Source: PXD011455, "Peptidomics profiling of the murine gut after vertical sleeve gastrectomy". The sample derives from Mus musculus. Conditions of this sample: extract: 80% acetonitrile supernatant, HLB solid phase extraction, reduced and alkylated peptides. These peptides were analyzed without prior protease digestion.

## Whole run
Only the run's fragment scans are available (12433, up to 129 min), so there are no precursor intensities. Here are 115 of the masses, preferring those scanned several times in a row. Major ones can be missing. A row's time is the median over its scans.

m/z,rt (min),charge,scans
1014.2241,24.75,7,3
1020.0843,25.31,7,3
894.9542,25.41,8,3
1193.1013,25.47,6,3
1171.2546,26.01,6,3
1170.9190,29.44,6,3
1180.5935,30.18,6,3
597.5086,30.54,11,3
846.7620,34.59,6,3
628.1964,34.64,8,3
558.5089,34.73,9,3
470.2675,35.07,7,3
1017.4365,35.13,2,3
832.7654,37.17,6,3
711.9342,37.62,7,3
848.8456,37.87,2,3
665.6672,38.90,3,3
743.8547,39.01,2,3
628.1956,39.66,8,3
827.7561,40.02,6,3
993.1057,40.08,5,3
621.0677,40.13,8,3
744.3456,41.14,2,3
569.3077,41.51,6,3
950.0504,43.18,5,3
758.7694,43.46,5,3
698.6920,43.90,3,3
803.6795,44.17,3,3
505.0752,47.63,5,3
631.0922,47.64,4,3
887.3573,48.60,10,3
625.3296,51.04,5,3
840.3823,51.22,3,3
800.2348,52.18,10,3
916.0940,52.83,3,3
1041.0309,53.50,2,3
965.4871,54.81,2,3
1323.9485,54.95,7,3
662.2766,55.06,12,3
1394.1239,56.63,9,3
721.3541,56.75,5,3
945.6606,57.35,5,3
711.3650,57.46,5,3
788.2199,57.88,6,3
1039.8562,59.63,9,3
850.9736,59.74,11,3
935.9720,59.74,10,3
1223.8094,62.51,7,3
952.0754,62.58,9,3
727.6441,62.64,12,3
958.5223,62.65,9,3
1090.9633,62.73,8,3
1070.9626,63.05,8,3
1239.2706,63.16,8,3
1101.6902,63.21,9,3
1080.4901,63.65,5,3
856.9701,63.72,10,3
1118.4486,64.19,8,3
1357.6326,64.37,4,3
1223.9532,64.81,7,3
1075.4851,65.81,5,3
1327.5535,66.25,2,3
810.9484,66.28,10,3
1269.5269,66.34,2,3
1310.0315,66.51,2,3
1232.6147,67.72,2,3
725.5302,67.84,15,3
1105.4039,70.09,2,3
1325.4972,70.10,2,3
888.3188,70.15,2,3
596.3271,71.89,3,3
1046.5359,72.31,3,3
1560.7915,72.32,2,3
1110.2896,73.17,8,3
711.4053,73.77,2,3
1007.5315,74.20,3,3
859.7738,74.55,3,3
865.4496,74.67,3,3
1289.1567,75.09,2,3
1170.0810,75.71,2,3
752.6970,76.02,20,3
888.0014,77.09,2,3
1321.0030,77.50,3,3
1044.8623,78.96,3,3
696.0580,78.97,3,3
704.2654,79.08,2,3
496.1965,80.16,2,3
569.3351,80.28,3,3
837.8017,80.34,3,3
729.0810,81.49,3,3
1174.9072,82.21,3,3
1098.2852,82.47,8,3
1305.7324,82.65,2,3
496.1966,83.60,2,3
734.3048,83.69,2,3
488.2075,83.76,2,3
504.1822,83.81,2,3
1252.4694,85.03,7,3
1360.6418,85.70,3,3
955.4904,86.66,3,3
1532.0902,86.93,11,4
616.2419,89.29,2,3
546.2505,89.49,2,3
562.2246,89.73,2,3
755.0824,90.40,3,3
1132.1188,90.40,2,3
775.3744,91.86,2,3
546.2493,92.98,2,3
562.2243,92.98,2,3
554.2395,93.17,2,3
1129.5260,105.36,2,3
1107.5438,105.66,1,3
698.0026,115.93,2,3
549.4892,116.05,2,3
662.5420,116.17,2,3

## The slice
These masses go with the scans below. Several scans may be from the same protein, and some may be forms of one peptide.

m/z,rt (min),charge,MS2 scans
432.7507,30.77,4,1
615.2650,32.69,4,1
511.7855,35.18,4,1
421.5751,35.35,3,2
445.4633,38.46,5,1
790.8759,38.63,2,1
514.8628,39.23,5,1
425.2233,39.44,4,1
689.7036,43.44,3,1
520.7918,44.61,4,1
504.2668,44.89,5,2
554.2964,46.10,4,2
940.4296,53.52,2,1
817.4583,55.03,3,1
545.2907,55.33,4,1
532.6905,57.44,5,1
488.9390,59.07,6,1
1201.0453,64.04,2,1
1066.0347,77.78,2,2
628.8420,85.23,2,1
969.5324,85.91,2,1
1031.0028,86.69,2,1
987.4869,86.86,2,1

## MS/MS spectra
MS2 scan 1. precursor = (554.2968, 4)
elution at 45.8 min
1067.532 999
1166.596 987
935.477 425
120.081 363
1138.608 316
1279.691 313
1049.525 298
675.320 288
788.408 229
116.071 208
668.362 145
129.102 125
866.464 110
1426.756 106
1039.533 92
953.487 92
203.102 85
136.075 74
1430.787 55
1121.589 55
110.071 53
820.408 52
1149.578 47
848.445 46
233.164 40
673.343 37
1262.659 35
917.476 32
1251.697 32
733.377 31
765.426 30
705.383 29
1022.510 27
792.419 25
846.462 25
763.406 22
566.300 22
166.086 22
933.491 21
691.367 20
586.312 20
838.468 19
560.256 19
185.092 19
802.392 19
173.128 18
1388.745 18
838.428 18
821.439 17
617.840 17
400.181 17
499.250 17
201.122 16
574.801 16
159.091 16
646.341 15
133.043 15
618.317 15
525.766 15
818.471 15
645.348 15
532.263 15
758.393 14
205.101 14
Peptide call: FIRHNPTSNVLFLGRVC[+57.0215]SP
Estimated confidence: 99%
Other contenders: -
From: Leukocyte elastase inhibitor A (Serpinb1a, Q9D154)
Matched peaks: 110.071: imm(H), 116.071: y1, 120.081: imm(F), 133.043: imm(C(cam)), 185.092: y2-H2O, 203.102: y2, 233.164: a2, 400.181: int. NPTS, 499.250: int. PTSNV, 525.766: b9-NH3++, 574.801: b10-H2O++, 668.362: b5, 675.320: y6, 765.426: b6, 788.408: y7, 838.468: a7, 848.445: b7-H2O, 866.464: b7, 917.476: y8-H2O, 935.477: y8, 953.487: b8, 1049.525: b9-H2O, 1067.532: b9, 1138.608: a10, 1149.578: b10-NH3, 1166.596: b10, 1251.697: a11, 1262.659: b11-NH3, 1279.691: b11, 1426.756: b12

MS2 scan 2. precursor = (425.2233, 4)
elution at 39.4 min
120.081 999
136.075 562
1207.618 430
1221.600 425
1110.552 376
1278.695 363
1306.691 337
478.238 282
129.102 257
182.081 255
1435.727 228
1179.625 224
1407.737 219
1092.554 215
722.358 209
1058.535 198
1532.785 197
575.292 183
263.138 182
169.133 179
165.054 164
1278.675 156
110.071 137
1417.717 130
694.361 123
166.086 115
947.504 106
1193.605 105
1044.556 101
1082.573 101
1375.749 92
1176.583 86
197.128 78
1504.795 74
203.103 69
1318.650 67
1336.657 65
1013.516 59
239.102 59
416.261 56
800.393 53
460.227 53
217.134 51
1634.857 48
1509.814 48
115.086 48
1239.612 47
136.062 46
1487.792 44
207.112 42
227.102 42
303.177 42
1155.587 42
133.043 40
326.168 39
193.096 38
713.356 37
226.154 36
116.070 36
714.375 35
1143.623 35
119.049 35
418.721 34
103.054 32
Peptide call: none found

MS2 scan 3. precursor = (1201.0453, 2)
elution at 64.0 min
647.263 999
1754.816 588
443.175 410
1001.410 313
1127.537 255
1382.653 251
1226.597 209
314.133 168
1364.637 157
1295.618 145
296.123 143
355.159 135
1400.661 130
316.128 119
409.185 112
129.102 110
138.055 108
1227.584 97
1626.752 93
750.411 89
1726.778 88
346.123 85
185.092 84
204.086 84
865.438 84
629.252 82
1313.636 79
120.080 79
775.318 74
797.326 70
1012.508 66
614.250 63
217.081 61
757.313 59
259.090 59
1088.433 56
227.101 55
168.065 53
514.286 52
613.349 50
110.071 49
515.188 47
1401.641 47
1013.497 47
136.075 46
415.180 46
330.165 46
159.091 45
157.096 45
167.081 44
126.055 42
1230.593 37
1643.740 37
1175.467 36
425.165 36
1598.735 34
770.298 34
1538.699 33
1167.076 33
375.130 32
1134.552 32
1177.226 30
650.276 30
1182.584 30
Peptide call: TDILAVHDFDVSSPEQPSEEW
Estimated confidence: 99%
Other contenders: -
From: Protein Niban 1 (Niban1, Q3UW53)
Matched peaks: 110.071: imm(H), 120.080: imm(F), 157.096: int. SP-CO, 159.091: imm(W), 167.081: int. SP-H2O, 185.092: int. SP, 217.081: b2, 227.101: int. PE, 259.090: int. EE, 296.123: int. SPE-H2O, 314.133: int. SPE, 316.128: y2-H2O, 330.165: b3, 346.123: int. SEE, 355.159: int. PEQ, 443.175: int. PSEE, 514.286: b5, 515.188: int. HDFD, 613.349: b6, 629.252: y5-H2O, 647.263: y5, 750.411: b7, 757.313: y6-H2O, 775.318: y6, 865.438: b8, 1001.410: y8, 1012.508: b9, 1088.433: y9, 1127.537: b10, 1175.467: y10, 1226.597: b11, 1295.618: b12-H2O, 1313.636: b12, 1382.653: b13-H2O, 1400.661: b13, 1626.752: b15, 1754.816: b16

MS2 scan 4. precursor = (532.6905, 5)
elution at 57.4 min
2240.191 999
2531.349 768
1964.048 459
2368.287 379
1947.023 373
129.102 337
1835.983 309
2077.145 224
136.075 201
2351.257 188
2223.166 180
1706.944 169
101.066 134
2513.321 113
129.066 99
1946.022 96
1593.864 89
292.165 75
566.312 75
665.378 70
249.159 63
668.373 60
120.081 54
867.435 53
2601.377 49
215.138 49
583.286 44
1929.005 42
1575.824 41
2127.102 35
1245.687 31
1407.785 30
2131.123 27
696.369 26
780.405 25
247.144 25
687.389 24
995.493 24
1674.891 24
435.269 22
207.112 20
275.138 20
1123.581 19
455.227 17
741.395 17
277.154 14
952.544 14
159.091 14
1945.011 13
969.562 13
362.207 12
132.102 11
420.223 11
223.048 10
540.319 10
Peptide call: GAYKYIQELWRKKQSDVMRFL
Estimated confidence: 99%
Other contenders: -
From: Large ribosomal subunit protein eL15 (Rpl15, Q9CZM2)
Matched peaks: 120.081: imm(F), 129.066: b2, 132.102: y1, 136.075: imm(Y), 159.091: imm(W), 249.159: int. YI-CO, 277.154: int. YI, 292.165: int. YK, 420.223: b4, 435.269: y3, 455.227: int. YKY, 566.312: y4, 583.286: b5, 665.378: y5, 668.373: a6, 696.369: b6, 780.405: y6, 867.435: y7, 995.493: y8, 1123.581: y9, 1407.785: y11, 1593.864: y12, 1706.944: y13, 1835.983: y14, 1946.022: y15-H2O, 1947.023: y15-NH3, 1964.048: y15, 2077.145: y16, 2223.166: y17-NH3, 2240.191: y17, 2351.257: y18-NH3, 2368.287: y18, 2513.321: y19-H2O, 2531.349: y19

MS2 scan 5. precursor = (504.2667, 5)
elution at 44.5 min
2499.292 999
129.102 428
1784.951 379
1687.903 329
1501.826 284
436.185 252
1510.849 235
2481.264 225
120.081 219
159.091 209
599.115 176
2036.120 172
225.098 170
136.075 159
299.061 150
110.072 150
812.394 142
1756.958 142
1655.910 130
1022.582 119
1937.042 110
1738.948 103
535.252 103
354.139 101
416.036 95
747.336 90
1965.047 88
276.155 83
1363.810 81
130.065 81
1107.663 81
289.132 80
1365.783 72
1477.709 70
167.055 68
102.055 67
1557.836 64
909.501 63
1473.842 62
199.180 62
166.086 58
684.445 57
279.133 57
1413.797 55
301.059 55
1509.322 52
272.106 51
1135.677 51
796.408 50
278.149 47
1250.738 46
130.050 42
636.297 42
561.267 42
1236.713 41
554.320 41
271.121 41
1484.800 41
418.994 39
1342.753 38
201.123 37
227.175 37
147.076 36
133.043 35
Peptide call: SHEWKKLILTQHWPPTVC[+57.0215]KE
Estimated confidence: 99%
Other contenders: -
From: Ribonuclease T2-B (Rnaset2b, C0HKG6)
Matched peaks: 102.055: imm(E), 110.072: imm(H), 130.050: y1-H2O, 133.043: imm(C(cam)), 159.091: imm(W), 225.098: b2, 276.155: y2, 354.139: b3, 436.185: y3, 535.252: y4, 636.297: y5, 796.408: b6, 812.394: y7-H2O, 909.501: b7, 1022.582: b8, 1236.713: b10, 1477.709: y12-H2O, 1484.800: b12-NH3, 1501.826: b12, 1687.903: b13, 1756.958: a14, 1784.951: b14, 1965.047: b16-H2O

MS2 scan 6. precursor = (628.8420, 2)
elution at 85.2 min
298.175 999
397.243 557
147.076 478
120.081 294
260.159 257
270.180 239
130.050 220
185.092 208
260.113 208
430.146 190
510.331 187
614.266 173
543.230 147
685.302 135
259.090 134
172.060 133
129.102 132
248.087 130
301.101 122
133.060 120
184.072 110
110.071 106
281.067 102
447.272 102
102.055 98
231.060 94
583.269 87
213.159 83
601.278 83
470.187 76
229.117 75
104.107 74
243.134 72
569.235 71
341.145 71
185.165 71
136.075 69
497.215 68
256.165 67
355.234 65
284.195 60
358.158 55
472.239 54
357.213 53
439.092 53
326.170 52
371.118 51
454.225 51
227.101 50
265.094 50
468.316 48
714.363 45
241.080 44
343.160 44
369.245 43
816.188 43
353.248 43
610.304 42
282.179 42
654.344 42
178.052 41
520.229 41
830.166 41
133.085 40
Peptide call: [+42.0106]-AALVLEDGSVLQ
Estimated confidence: 99%
Other contenders: -
From: Multifunctional protein CAD (Cad, B2RQC6)
Matched peaks: 102.055: imm(E), 130.050: y1-NH3, 147.076: y1, 185.092: b2, 185.165: int. LV-CO, 213.159: int. LV, 243.134: y2-NH3, 260.159: y2, 270.180: a3, 284.195: int. ALV, 298.175: b3, 357.213: int. GSVL, 358.158: int. LED, 369.245: a4, 397.243: b4, 510.331: b5, 601.278: y6-NH3

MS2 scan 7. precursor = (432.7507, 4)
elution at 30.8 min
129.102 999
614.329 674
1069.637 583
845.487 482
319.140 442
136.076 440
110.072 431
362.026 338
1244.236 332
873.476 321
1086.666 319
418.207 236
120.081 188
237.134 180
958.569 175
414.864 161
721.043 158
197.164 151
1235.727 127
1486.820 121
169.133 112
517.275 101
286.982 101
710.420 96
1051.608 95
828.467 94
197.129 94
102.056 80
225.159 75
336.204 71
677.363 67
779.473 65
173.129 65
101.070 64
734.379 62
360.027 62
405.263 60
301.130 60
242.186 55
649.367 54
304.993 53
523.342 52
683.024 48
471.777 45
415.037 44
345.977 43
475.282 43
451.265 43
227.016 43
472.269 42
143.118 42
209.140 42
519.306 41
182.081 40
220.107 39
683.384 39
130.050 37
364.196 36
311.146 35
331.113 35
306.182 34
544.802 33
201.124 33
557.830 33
Peptide call: KLPVKKQEYPVVHY
Estimated confidence: 90%
Other contenders: -
From: Bile salt-activated lipase (Cel, Q64285)
Matched peaks: 101.070: imm(Q), 102.056: imm(E), 110.072: imm(H), 136.076: imm(Y), 182.081: y1, 225.159: b2-NH3, 242.186: b2, 301.130: y2-H2O, 319.140: y2, 336.204: int. VVH, 418.207: y3, 517.275: y4, 557.830: b9++, 614.329: y5, 710.420: int. PVKKQE, 1486.820: y12

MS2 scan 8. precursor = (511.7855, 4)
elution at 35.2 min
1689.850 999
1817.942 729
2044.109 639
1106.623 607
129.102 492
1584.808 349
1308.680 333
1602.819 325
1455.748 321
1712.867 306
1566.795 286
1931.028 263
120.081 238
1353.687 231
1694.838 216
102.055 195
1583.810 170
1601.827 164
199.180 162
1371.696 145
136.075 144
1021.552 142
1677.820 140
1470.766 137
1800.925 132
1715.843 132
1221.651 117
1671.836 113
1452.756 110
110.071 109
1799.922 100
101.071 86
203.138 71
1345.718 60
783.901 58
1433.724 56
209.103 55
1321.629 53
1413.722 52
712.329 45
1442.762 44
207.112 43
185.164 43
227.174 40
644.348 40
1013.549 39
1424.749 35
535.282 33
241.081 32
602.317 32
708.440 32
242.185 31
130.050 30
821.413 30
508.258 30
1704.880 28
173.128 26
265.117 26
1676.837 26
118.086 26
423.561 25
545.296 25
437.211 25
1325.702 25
Peptide call: LLKSFFSDKRTTTTRVGS
Estimated confidence: 90%
Other contenders: -
From: Transmembrane emp24 domain-containing protein 7 (Tmed7, D3YZZ5)
Matched peaks: 120.081: imm(F), 199.180: a2, 227.174: b2, 242.185: int. LK, 644.348: y17+++, 1106.623: y10, 1221.651: y11, 1308.680: y12, 1455.748: y13, 1584.808: y14-H2O, 1602.819: y14, 1671.836: y15-H2O, 1689.850: y15, 1799.922: y16-H2O, 1800.925: y16-NH3, 1817.942: y16, 1931.028: y17, 2044.109: precursor

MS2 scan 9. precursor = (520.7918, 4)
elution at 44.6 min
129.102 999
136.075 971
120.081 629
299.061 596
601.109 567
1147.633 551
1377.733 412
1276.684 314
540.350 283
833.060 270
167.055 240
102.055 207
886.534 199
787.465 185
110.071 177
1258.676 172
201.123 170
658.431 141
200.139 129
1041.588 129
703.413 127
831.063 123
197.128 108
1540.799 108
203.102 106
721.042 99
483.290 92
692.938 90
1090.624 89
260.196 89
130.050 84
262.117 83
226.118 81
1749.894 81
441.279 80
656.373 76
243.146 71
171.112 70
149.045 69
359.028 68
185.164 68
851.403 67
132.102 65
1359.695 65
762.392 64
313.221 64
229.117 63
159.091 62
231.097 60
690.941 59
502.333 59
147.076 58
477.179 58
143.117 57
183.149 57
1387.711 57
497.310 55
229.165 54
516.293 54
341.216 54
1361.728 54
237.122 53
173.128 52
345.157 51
Peptide call: AKLGAVYTEGGFVEGVNKKL
Estimated confidence: 99%
Other contenders: -
From: Bile salt-activated lipase (Cel, Q64285)
Matched peaks: 102.055: imm(E), 120.081: imm(F), 132.102: y1, 136.075: imm(Y), 143.117: int. LG-CO, 171.112: int. LG, 200.139: b2, 201.123: int. VE-CO, 203.102: int. TE-CO, 229.117: int. VE, 231.097: int. TE, 243.146: int. NK, 260.196: y2, 262.117: int. GGF, 313.221: b3, 341.216: int. LGAV, 441.279: b5, 502.333: y4, 516.293: precursor-H2O++++, 540.350: b6, 703.413: b7, 762.392: y14-NH3++, 787.465: y7, 886.534: y8, 1090.624: y10, 1147.633: y11, 1258.676: y12-H2O, 1276.684: y12, 1377.733: y13, 1540.799: y14

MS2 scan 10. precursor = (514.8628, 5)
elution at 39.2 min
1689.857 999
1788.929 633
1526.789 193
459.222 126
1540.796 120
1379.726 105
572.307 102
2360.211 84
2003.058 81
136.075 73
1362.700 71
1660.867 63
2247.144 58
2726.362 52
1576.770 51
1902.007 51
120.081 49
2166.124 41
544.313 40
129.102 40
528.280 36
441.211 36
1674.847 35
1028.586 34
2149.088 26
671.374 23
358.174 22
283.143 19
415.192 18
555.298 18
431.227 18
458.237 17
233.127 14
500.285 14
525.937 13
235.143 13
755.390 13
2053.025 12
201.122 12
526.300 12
Peptide call: LLSHRNC[+57.0215]LLPEDQLTIC[+57.0215]C[+57.0215]KVT
Estimated confidence: 60%
Other contenders: another sequence or form 40%
From: TD and POZ domain-containing protein 1-like (Gm9125, P0DMR6) (or a close relative), if the peptide is right
Matched peaks: 201.122: y2-H2O, 441.211: y7++, 1576.770: b13, 1689.857: b14

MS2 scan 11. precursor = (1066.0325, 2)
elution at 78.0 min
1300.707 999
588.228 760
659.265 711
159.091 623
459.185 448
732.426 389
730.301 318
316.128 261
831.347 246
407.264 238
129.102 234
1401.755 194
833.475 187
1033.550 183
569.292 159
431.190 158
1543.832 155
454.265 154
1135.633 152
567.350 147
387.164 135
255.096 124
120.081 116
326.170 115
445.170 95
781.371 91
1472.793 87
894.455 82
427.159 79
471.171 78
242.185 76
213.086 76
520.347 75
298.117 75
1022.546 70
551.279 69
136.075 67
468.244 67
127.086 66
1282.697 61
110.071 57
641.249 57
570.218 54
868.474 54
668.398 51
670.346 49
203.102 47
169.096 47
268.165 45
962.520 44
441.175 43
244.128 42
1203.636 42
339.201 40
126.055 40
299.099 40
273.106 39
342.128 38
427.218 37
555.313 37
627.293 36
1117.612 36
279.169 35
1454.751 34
Peptide call: [+42.0106]-TEWEAATPAVAETPDIKLF
Estimated confidence: 99%
Other contenders: -
From: Small ribosomal subunit protein uS7 (Rps5, P97461)
Matched peaks: 120.081: imm(F), 159.091: imm(W), 169.096: int. PA, 213.086: int. PD, 242.185: int. IK, 244.128: int. AAT, 255.096: b2-H2O, 268.165: int. PAV, 273.106: b2, 279.169: y2, 298.117: int. EW-H2O, 316.128: int. EW, 326.170: int. PDI, 339.201: int. PAVA, 387.164: int. WEA, 407.264: y3, 427.159: int. EWE-H2O, 427.218: int. TPDI, 431.190: a3, 441.175: b3-H2O, 445.170: int. EWE, 454.265: int. PDIK, 459.185: b3, 468.244: int. PAVAE, 520.347: y4, 567.350: int. PDIKL, 569.292: int. PAVAET, 570.218: b4-H2O, 588.228: b4, 641.249: b5-H2O, 659.265: b5, 730.301: b6, 732.426: y6, 831.347: b7, 833.475: y7, 962.520: y8, 1033.550: y9, 1282.697: y12-H2O, 1300.707: y12, 1401.755: y13, 1472.793: y14, 1543.832: y15

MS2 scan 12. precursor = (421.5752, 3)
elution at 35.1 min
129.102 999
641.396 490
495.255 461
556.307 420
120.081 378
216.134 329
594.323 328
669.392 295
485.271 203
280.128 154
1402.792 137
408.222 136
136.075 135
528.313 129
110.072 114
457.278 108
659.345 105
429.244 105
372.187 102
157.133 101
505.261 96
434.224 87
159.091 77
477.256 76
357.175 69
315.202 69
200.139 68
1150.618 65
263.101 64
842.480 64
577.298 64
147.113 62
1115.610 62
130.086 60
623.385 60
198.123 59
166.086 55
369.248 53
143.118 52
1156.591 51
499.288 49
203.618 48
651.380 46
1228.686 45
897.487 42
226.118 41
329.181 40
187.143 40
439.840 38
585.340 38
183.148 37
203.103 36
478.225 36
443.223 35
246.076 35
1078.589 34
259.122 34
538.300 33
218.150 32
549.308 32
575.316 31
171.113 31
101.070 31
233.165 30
Peptide call: LAKADGIVSKNF
Estimated confidence: 99%
Other contenders: -
From: Small ribosomal subunit protein eS21 (Rps21, Q9CQR2)
Matched peaks: 120.081: imm(F), 157.133: a2, 166.086: y1, 263.101: y2-NH3, 280.128: y2, 315.202: int. VSK, 357.175: int. ADGI, 372.187: int. KADG, 408.222: y3, 429.244: int. VSKN, 478.225: y4-NH3, 495.255: y4, 499.288: b5, 528.313: a6, 538.300: b6-H2O, 556.307: b6, 575.316: y11++, 577.298: y5-NH3, 594.323: y5, 641.396: a7, 651.380: b7-H2O, 669.392: b7, 1078.589: y10

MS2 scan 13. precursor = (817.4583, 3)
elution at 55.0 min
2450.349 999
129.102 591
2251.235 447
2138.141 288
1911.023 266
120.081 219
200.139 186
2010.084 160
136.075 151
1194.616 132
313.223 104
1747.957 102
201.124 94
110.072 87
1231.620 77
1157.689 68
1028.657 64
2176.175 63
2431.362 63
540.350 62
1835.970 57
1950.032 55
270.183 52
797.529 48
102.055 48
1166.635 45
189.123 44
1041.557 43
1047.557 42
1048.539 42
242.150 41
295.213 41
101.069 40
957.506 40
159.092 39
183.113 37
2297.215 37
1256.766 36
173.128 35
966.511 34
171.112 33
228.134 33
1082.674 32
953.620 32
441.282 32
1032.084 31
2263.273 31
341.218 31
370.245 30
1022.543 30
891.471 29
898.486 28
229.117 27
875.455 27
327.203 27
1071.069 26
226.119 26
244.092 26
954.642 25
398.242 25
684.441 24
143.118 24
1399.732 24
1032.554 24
Relative to scan 9, the neutral mass is about 370.21 Da heavier. The peaks in common include that scan's b2, b3, b5 and b6. Shifted by that mass: scan 9's y7 to 1157.689 (y11 here), y8 to 1256.766 (y12 here), y13 to 1747.957 (y17 here), y14 to 1911.023 (y18 here).
Peptide call: AKLGAVYTEGGFVEGVNKKLSLLG
Estimated confidence: 90%
Other contenders: -
From: Bile salt-activated lipase (Cel, Q64285)
Matched peaks: 102.055: imm(E), 120.081: imm(F), 136.075: imm(Y), 171.112: y2-H2O, 173.128: int. LS-CO, 183.113: b2-NH3, 189.123: y2, 200.139: b2, 201.124: int. LS, 228.134: int. GAV, 229.117: int. VE, 242.150: int. LGA, 244.092: int. EGG, 295.213: b3-H2O, 313.223: b3, 341.218: int. LGAV, 370.245: b4, 441.282: b5, 540.350: b6, 953.620: y9-H2O, 966.511: b19-NH3++, 1032.554: y20-NH3++, 1047.557: b11, 1157.689: y11, 1194.616: b12, 1256.766: y12, 1747.957: y17, 1911.023: y18, 2010.084: y19, 2138.141: y21, 2251.235: y22

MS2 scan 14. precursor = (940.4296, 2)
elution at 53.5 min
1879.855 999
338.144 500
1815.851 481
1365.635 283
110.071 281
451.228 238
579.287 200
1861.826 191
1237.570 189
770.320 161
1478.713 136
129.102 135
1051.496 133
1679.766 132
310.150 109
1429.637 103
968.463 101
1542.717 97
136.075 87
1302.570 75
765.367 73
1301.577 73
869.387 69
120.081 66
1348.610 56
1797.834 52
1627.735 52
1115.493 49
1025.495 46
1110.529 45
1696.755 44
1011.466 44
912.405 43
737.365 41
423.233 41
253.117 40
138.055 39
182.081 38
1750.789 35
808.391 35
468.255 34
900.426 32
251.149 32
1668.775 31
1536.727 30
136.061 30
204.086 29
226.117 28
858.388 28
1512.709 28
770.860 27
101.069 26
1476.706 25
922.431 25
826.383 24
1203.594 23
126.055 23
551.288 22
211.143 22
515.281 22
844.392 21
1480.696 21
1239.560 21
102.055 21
Peptide call: [+42.0106]-SAHLQWM[+15.9949]VVRNC[+57.0215]SSF
Estimated confidence: 99%
Other contenders: -
From: Large ribosomal subunit protein eL28 (Rpl28, P41105)
Matched peaks: 101.069: imm(Q), 102.055: a1, 110.071: imm(H), 120.081: imm(F), 251.149: int. HL, 253.117: y2, 310.150: a3, 338.144: b3, 423.233: a4, 451.228: b4, 551.288: a5, 579.287: b5, 737.365: a6, 765.367: b6, 770.320: y6, 770.860: b12++, 869.387: y7, 912.405: b7, 968.463: y8, 1011.466: b8, 1051.496: y9-CH4SO, 1110.529: b9, 1115.493: y9, 1237.570: y10-CH4SO, 1301.577: y10, 1302.570: y10 isotope, 1365.635: y11-CH4SO, 1429.637: y11, 1476.706: b12-CH4SO, 1478.713: y12-CH4SO, 1542.717: y12, 1627.735: b13, 1679.766: y13, 1696.755: b14-H2O, 1750.789: y14, 1879.855: precursor

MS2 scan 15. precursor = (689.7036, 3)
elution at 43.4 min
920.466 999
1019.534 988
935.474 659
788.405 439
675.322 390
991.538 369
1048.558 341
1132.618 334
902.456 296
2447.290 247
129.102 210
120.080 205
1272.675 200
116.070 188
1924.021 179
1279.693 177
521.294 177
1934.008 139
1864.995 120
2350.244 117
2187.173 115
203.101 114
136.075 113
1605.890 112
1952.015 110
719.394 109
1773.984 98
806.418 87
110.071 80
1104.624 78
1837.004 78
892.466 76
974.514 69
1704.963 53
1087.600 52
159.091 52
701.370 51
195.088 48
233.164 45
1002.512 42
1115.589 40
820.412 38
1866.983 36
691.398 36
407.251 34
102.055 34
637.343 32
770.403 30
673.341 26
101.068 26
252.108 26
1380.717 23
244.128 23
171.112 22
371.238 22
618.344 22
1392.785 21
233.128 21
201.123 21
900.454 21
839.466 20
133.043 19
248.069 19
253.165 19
Compared with scan 1, this peptide measures about 147.07 Da lighter. Recurring here: that scan's y1, y2, y6, y7 and y8. Shifted by that mass: scan 1's b5 to 521.294 (b4 here), b6 to 618.344 (b5 here), b7 to 719.394 (b6 here), b8 to 806.418 (b7 here), b9 to 920.466 (b8 here).
Peptide call: IRHNPTSNVLFLGRVC[+57.0215]SP
Estimated confidence: 99%
Other contenders: -
From: Leukocyte elastase inhibitor A (Serpinb1a, Q9D154)
Matched peaks: 110.071: imm(H), 116.070: y1, 120.080: imm(F), 133.043: imm(C(cam)), 171.112: int. LG, 203.101: y2, 248.069: int. C[+57.0215]S, 252.108: int. HN, 253.165: b2-NH3, 407.251: b3, 521.294: b4, 618.344: b5, 675.322: y6, 691.398: a6, 719.394: b6, 788.405: y7, 806.418: b7, 892.466: a8, 902.456: b8-H2O, 920.466: b8, 935.474: y8, 991.538: a9, 1002.512: b9-NH3, 1019.534: b9, 1048.558: y9, 1104.624: a10, 1115.589: b10-NH3, 1132.618: b10, 1279.693: b11, 1605.890: b14, 1704.963: b15, 1837.004: a16, 1864.995: b16, 1924.021: a17, 1934.008: b17-H2O, 1952.015: b17

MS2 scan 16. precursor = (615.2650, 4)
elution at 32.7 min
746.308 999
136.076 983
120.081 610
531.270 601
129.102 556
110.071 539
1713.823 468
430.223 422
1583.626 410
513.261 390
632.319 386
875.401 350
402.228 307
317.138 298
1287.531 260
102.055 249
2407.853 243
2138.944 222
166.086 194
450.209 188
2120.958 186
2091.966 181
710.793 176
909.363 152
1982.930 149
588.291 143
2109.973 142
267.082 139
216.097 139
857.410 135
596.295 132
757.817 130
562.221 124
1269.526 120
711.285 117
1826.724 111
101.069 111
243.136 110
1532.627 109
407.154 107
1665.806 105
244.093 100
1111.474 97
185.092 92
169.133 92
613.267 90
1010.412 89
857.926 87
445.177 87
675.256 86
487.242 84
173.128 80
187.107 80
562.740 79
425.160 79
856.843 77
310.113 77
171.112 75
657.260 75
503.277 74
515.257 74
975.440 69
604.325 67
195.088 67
Peptide call: RC[+57.0215]LTTNEYDGHTTYPSHQYD
Estimated confidence: 99%
Other contenders: -
From: Flavin reductase (NADPH) (Blvrb, Q923D2)
Matched peaks: 101.069: imm(Q), 102.055: imm(E), 110.071: imm(H), 136.076: imm(Y), 185.092: int. PS, 195.088: int. GH, 216.097: int. TN, 244.093: int. NE, 310.113: int. DGH, 317.138: b2, 402.228: a3, 407.154: y3-H2O, 425.160: y3, 430.223: b3, 450.209: int. PSHQ, 503.277: a4, 513.261: b4-H2O, 531.270: b4, 562.221: y4, 604.325: a5, 613.267: int. PSHQY, 632.319: b5, 710.793: y12++, 746.308: y6, 856.843: y14++, 875.401: b7, 909.363: y7, 1010.412: y8, 1111.474: y9, 1287.531: y11-H2O, 1532.627: b13-NH3, 1583.626: y13, 1826.724: y15

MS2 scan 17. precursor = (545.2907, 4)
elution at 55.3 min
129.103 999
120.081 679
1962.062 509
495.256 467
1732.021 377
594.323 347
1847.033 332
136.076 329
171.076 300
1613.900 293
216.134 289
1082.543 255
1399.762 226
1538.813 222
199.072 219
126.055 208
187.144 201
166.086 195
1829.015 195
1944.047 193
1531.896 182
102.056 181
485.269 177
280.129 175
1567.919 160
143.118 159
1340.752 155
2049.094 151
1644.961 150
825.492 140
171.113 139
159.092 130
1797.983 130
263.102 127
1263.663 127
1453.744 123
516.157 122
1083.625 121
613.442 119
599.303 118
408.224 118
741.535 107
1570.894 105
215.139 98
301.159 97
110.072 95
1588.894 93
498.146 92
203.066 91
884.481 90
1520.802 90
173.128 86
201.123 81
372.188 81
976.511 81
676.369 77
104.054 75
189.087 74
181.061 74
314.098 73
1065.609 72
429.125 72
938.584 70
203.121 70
Compared with scan 12, this peptide measures about 915.43 Da heavier. Recurring here: that scan's y1, y2, y3, y4 and y5.
Peptide call: ESDDSILRLAKADGIVSKNF
Estimated confidence: 99%
Other contenders: -
From: Small ribosomal subunit protein eS21 (Rps21, Q9CQR2)
Matched peaks: 102.056: a1, 120.081: imm(F), 143.118: int. GI-CO, 166.086: y1, 171.113: int. GI, 173.128: int. SI-CO, 189.087: a2, 199.072: b2-H2O, 201.123: int. SI, 203.066: int. SD, 216.134: int. SK, 263.102: y2-NH3, 280.129: y2, 314.098: b3-H2O, 372.188: int. KADG, 408.224: y3, 429.125: b4-H2O, 495.256: y4, 516.157: b5-H2O, 594.323: y5, 1082.543: b10-H2O, 1531.896: y14, 1644.961: y15, 1732.021: y16, 1829.015: y17-H2O, 1847.033: y17, 1944.047: y18-H2O, 1962.062: y18, 2049.094: y19

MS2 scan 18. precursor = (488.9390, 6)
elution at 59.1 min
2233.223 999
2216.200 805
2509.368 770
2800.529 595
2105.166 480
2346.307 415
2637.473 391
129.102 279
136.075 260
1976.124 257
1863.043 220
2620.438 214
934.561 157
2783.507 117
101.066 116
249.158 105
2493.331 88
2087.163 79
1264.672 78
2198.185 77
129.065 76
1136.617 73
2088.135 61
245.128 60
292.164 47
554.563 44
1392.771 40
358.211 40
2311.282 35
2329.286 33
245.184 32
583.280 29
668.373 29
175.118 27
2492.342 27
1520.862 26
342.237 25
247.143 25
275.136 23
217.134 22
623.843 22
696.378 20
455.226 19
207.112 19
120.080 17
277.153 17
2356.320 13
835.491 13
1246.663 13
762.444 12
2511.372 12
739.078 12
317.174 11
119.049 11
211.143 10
Relative to scan 4, this peptide measures about 269.17 Da heavier. Recurring here: that scan's b2 and b5. Moved by the same mass: scan 4's y4 to 835.491 (y6 here), y5 to 934.561 (y7 here), y7 to 1136.617 (y9 here), y8 to 1264.672 (y10 here), y9 to 1392.771 (y11 here).
Peptide call: GAYKYIQELWRKKQSDVMRFLLR
Estimated confidence: 99%
Other contenders: -
From: Large ribosomal subunit protein eL15 (Rpl15, Q9CZM2)
Matched peaks: 120.080: imm(F), 129.065: b2, 136.075: imm(Y), 175.118: y1, 249.158: int. YI-CO, 277.153: int. YI, 292.164: int. YK, 455.226: int. YKY, 583.280: b5, 835.491: y6, 934.561: y7, 1136.617: y9, 1246.663: y10-H2O, 1264.672: y10, 1392.771: y11, 1520.862: y12, 1863.043: y14, 1976.124: y15, 2087.163: y16-H2O, 2088.135: y16-NH3, 2105.166: y16, 2216.200: y17-NH3, 2233.223: y17, 2329.286: y18-NH3, 2346.307: y18, 2492.342: y19-NH3, 2509.368: y19, 2620.438: y20-NH3, 2637.473: y20, 2783.507: y21-NH3, 2800.529: y21

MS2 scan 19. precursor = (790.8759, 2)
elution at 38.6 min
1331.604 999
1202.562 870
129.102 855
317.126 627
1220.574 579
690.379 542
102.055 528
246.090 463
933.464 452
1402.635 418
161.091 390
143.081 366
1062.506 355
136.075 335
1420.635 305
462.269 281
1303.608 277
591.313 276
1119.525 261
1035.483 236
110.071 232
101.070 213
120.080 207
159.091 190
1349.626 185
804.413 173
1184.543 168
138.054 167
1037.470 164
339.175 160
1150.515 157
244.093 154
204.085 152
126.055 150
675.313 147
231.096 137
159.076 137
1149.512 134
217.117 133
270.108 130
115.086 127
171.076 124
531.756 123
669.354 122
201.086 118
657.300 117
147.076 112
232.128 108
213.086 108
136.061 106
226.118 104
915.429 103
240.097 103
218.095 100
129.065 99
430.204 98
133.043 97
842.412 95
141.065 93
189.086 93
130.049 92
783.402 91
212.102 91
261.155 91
Peptide call: KSFVEVNEEGTEAAA
Estimated confidence: 99%
Other contenders: -
From: Leukocyte elastase inhibitor A (Serpinb1a, Q9D154)
Matched peaks: 102.055: imm(E), 120.080: imm(F), 141.065: int. GT-H2O, 143.081: y2-H2O, 159.076: int. GT, 161.091: y2, 201.086: int. EA, 213.086: int. TE-H2O, 231.096: int. TE, 232.128: y3, 244.093: int. NE, 462.269: b4, 531.756: b9++, 591.313: b5, 675.313: b12++, 690.379: b6, 933.464: b8, 1062.506: b9, 1119.525: b10, 1202.562: b11-H2O, 1220.574: b11, 1331.604: b12-H2O, 1349.626: b12, 1402.635: b13-H2O

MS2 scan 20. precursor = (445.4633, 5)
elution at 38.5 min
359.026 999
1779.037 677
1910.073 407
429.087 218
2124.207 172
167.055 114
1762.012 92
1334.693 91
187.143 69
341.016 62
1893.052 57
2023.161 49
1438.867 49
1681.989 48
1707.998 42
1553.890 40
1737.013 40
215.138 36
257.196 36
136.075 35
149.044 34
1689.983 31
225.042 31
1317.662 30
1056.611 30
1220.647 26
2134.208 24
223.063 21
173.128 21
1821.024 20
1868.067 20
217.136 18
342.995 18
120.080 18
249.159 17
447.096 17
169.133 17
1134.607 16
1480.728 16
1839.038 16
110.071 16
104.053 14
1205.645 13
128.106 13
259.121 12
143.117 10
Peptide call: VTIMPKDIQLARRIRGERA
Estimated confidence: 90%
Other contenders: -
From: Histone H3.3 (H3-3a, P84244) (or a close relative)
Matched peaks: 104.053: imm(M), 173.128: a2, 187.143: int. TI-CO, 215.138: int. TI, 1438.867: y12, 1553.890: y13, 1681.989: y14, 1762.012: y15-NH3, 1779.037: y15, 1893.052: y16-NH3, 1910.073: y16, 2023.161: y17, 2124.207: y18

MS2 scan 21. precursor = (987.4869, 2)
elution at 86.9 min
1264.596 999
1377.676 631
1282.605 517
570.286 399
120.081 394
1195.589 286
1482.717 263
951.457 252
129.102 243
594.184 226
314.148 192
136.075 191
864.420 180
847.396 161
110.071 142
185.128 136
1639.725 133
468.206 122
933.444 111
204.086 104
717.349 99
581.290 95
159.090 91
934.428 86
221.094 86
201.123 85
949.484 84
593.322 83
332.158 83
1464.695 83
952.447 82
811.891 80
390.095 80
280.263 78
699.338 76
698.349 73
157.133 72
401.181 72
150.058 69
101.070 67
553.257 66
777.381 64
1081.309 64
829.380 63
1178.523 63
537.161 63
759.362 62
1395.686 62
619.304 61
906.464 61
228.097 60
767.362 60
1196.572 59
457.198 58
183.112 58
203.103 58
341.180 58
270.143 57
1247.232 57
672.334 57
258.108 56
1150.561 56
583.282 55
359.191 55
Peptide call: SPTGNIFFSPFSISSALAM
Estimated confidence: 98%
Other contenders: -
From: Leukocyte elastase inhibitor A (Serpinb1a, Q9D154)
Matched peaks: 120.081: imm(F), 150.058: y1, 157.133: int. AL-CO, 183.112: int. SI-H2O, 185.128: int. AL, 201.123: int. SI, 221.094: y2, 314.148: int. FSP-H2O, 332.158: int. FSP, 359.191: int. ISSA, 457.198: b5, 553.257: b6-NH3, 570.286: b6, 619.304: int. PFSISS, 699.338: b7-H2O, 717.349: b7, 847.396: b8-NH3, 864.420: b8, 933.444: b9-H2O, 934.428: b9-NH3, 951.457: b9, 1264.596: b12-H2O, 1282.605: b12, 1377.676: b13-H2O, 1395.686: b13, 1464.695: b14-H2O, 1482.717: b14

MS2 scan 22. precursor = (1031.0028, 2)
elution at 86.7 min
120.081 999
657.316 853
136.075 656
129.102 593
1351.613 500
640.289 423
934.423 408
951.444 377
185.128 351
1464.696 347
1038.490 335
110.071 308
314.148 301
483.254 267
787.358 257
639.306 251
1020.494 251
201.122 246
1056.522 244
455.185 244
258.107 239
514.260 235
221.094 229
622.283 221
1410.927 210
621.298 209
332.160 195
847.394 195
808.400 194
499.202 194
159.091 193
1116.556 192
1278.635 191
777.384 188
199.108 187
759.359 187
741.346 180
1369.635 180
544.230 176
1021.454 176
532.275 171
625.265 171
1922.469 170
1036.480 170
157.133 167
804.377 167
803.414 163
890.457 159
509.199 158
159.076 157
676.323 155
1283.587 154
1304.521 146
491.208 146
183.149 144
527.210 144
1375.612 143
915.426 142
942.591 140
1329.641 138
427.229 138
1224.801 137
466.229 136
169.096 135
Relative to scan 21, the neutral mass is about 87.03 Da heavier. Shared peaks include that scan's y2. Shifted by that mass: that scan's b5 to 544.230 (b6 here), b6 to 657.316 (b7 here), b7 to 804.377 (b8 here), b8 to 951.444 (b9 here), b9 to 1038.490 (b10 here).
Peptide call: SSPTGNIFFSPFSISSALAM
Estimated confidence: 90%
Other contenders: -
From: Leukocyte elastase inhibitor A (Serpinb1a, Q9D154)
Matched peaks: 120.081: imm(F), 221.094: y2, 314.148: int. FSP-H2O, 332.160: int. FSP, 483.254: int. PTGNI, 527.210: b6-NH3, 532.275: int. PFSIS, 544.230: b6, 639.306: b7-H2O, 640.289: b7-NH3, 657.316: b7, 787.358: b8-NH3, 804.377: b8, 934.423: b9-NH3, 951.444: b9, 1020.494: b10-H2O, 1021.454: b10-NH3, 1038.490: b10, 1351.613: b13-H2O, 1369.635: b13, 1464.696: b14-H2O

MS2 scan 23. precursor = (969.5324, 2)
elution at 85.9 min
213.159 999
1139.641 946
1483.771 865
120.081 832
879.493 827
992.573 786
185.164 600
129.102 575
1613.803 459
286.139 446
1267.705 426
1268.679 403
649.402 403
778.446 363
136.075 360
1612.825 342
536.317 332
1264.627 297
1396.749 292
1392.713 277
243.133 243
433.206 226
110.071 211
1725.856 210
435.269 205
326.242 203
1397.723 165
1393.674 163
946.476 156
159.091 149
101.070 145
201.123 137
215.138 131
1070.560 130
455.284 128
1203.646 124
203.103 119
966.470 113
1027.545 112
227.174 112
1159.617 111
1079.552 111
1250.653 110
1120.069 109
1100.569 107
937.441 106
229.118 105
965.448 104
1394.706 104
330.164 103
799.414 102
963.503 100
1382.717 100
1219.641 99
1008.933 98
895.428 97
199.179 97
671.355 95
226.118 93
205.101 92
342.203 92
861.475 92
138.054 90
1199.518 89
Peptide call: VLLESEQFLTELTRLF
Estimated confidence: 99%
Other contenders: -
From: Signal recognition particle 14 kDa protein (Srp14, P16254)
Matched peaks: 101.070: imm(Q), 120.081: imm(F), 185.164: a2, 199.179: int. LL-CO, 213.159: b2, 215.138: int. LT, 227.174: int. LL, 243.133: int. LE, 326.242: b3, 330.164: int. LES, 435.269: y3, 455.284: b4, 536.317: y4, 649.402: y5, 671.355: b6, 778.446: y6, 799.414: b7, 861.475: y7-H2O, 879.493: y7, 946.476: b8, 992.573: y8, 1139.641: y9, 1267.705: y10, 1396.749: y11, 1483.771: y12, 1612.825: y13

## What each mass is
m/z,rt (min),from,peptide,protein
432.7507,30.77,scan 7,KLPVKKQEYPVVHY,Cel
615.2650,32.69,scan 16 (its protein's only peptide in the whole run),RC[+57.0215]LTTNEYDGHTTYPSHQYD,Blvrb (rests on one peptide)
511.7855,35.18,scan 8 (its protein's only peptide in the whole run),LLKSFFSDKRTTTTRVGS,Tmed7 (rests on one peptide)
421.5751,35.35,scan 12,LAKADGIVSKNF,Rps21
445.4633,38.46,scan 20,VTIMPKDIQLARRIRGERA,H3-3a (or a close relative)
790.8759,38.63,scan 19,KSFVEVNEEGTEAAA,Serpinb1a
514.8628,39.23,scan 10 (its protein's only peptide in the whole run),LLSHRNC[+57.0215]LLPEDQLTIC[+57.0215]C[+57.0215]KVT (uncertain),"Gm9125 (or a close relative), if the peptide is right (rests on one peptide)"
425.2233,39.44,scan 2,unassigned,-
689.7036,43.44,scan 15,IRHNPTSNVLFLGRVC[+57.0215]SP,Serpinb1a
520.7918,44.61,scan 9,AKLGAVYTEGGFVEGVNKKL,Cel
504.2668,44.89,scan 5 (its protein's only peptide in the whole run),SHEWKKLILTQHWPPTVC[+57.0215]KE,Rnaset2b (rests on one peptide)
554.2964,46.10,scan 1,FIRHNPTSNVLFLGRVC[+57.0215]SP,Serpinb1a
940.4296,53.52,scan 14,[+42.0106]-SAHLQWM[+15.9949]VVRNC[+57.0215]SSF,Rpl28
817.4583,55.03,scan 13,AKLGAVYTEGGFVEGVNKKLSLLG,Cel
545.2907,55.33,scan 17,ESDDSILRLAKADGIVSKNF,Rps21
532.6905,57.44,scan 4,GAYKYIQELWRKKQSDVMRFL,Rpl15
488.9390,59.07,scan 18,GAYKYIQELWRKKQSDVMRFLLR,Rpl15
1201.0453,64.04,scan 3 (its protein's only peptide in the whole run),TDILAVHDFDVSSPEQPSEEW,Niban1 (rests on one peptide)
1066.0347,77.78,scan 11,[+42.0106]-TEWEAATPAVAETPDIKLF,Rps5
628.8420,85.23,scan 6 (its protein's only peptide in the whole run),[+42.0106]-AALVLEDGSVLQ,Cad (rests on one peptide)
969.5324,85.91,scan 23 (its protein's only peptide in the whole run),VLLESEQFLTELTRLF,Srp14 (rests on one peptide)
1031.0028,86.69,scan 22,SSPTGNIFFSPFSISSALAM,Serpinb1a
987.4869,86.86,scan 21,SPTGNIFFSPFSISSALAM,Serpinb1a

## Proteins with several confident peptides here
- Scans 1, 15, 19, 21 and 22: 5 peptides of Leukocyte elastase inhibitor A (Serpinb1a, Q9D154). These scans cover residues 22-41, 321-335 and 361-379 of its 379 residues.
- Scans 4 and 18: 2 peptides of Large ribosomal subunit protein eL15 (Rpl15, Q9CZM2). These scans cover residues 2-24 of its 204 residues.
- Scans 7, 9 and 13: 3 peptides of Bile salt-activated lipase (Cel, Q64285). These scans cover residues 21-44 and 291-304 of its 599 residues.
- Scans 12 and 17: 2 peptides of Small ribosomal subunit protein eS21 (Rps21, Q9CQR2). These scans cover residues 64-83 of its 83 residues.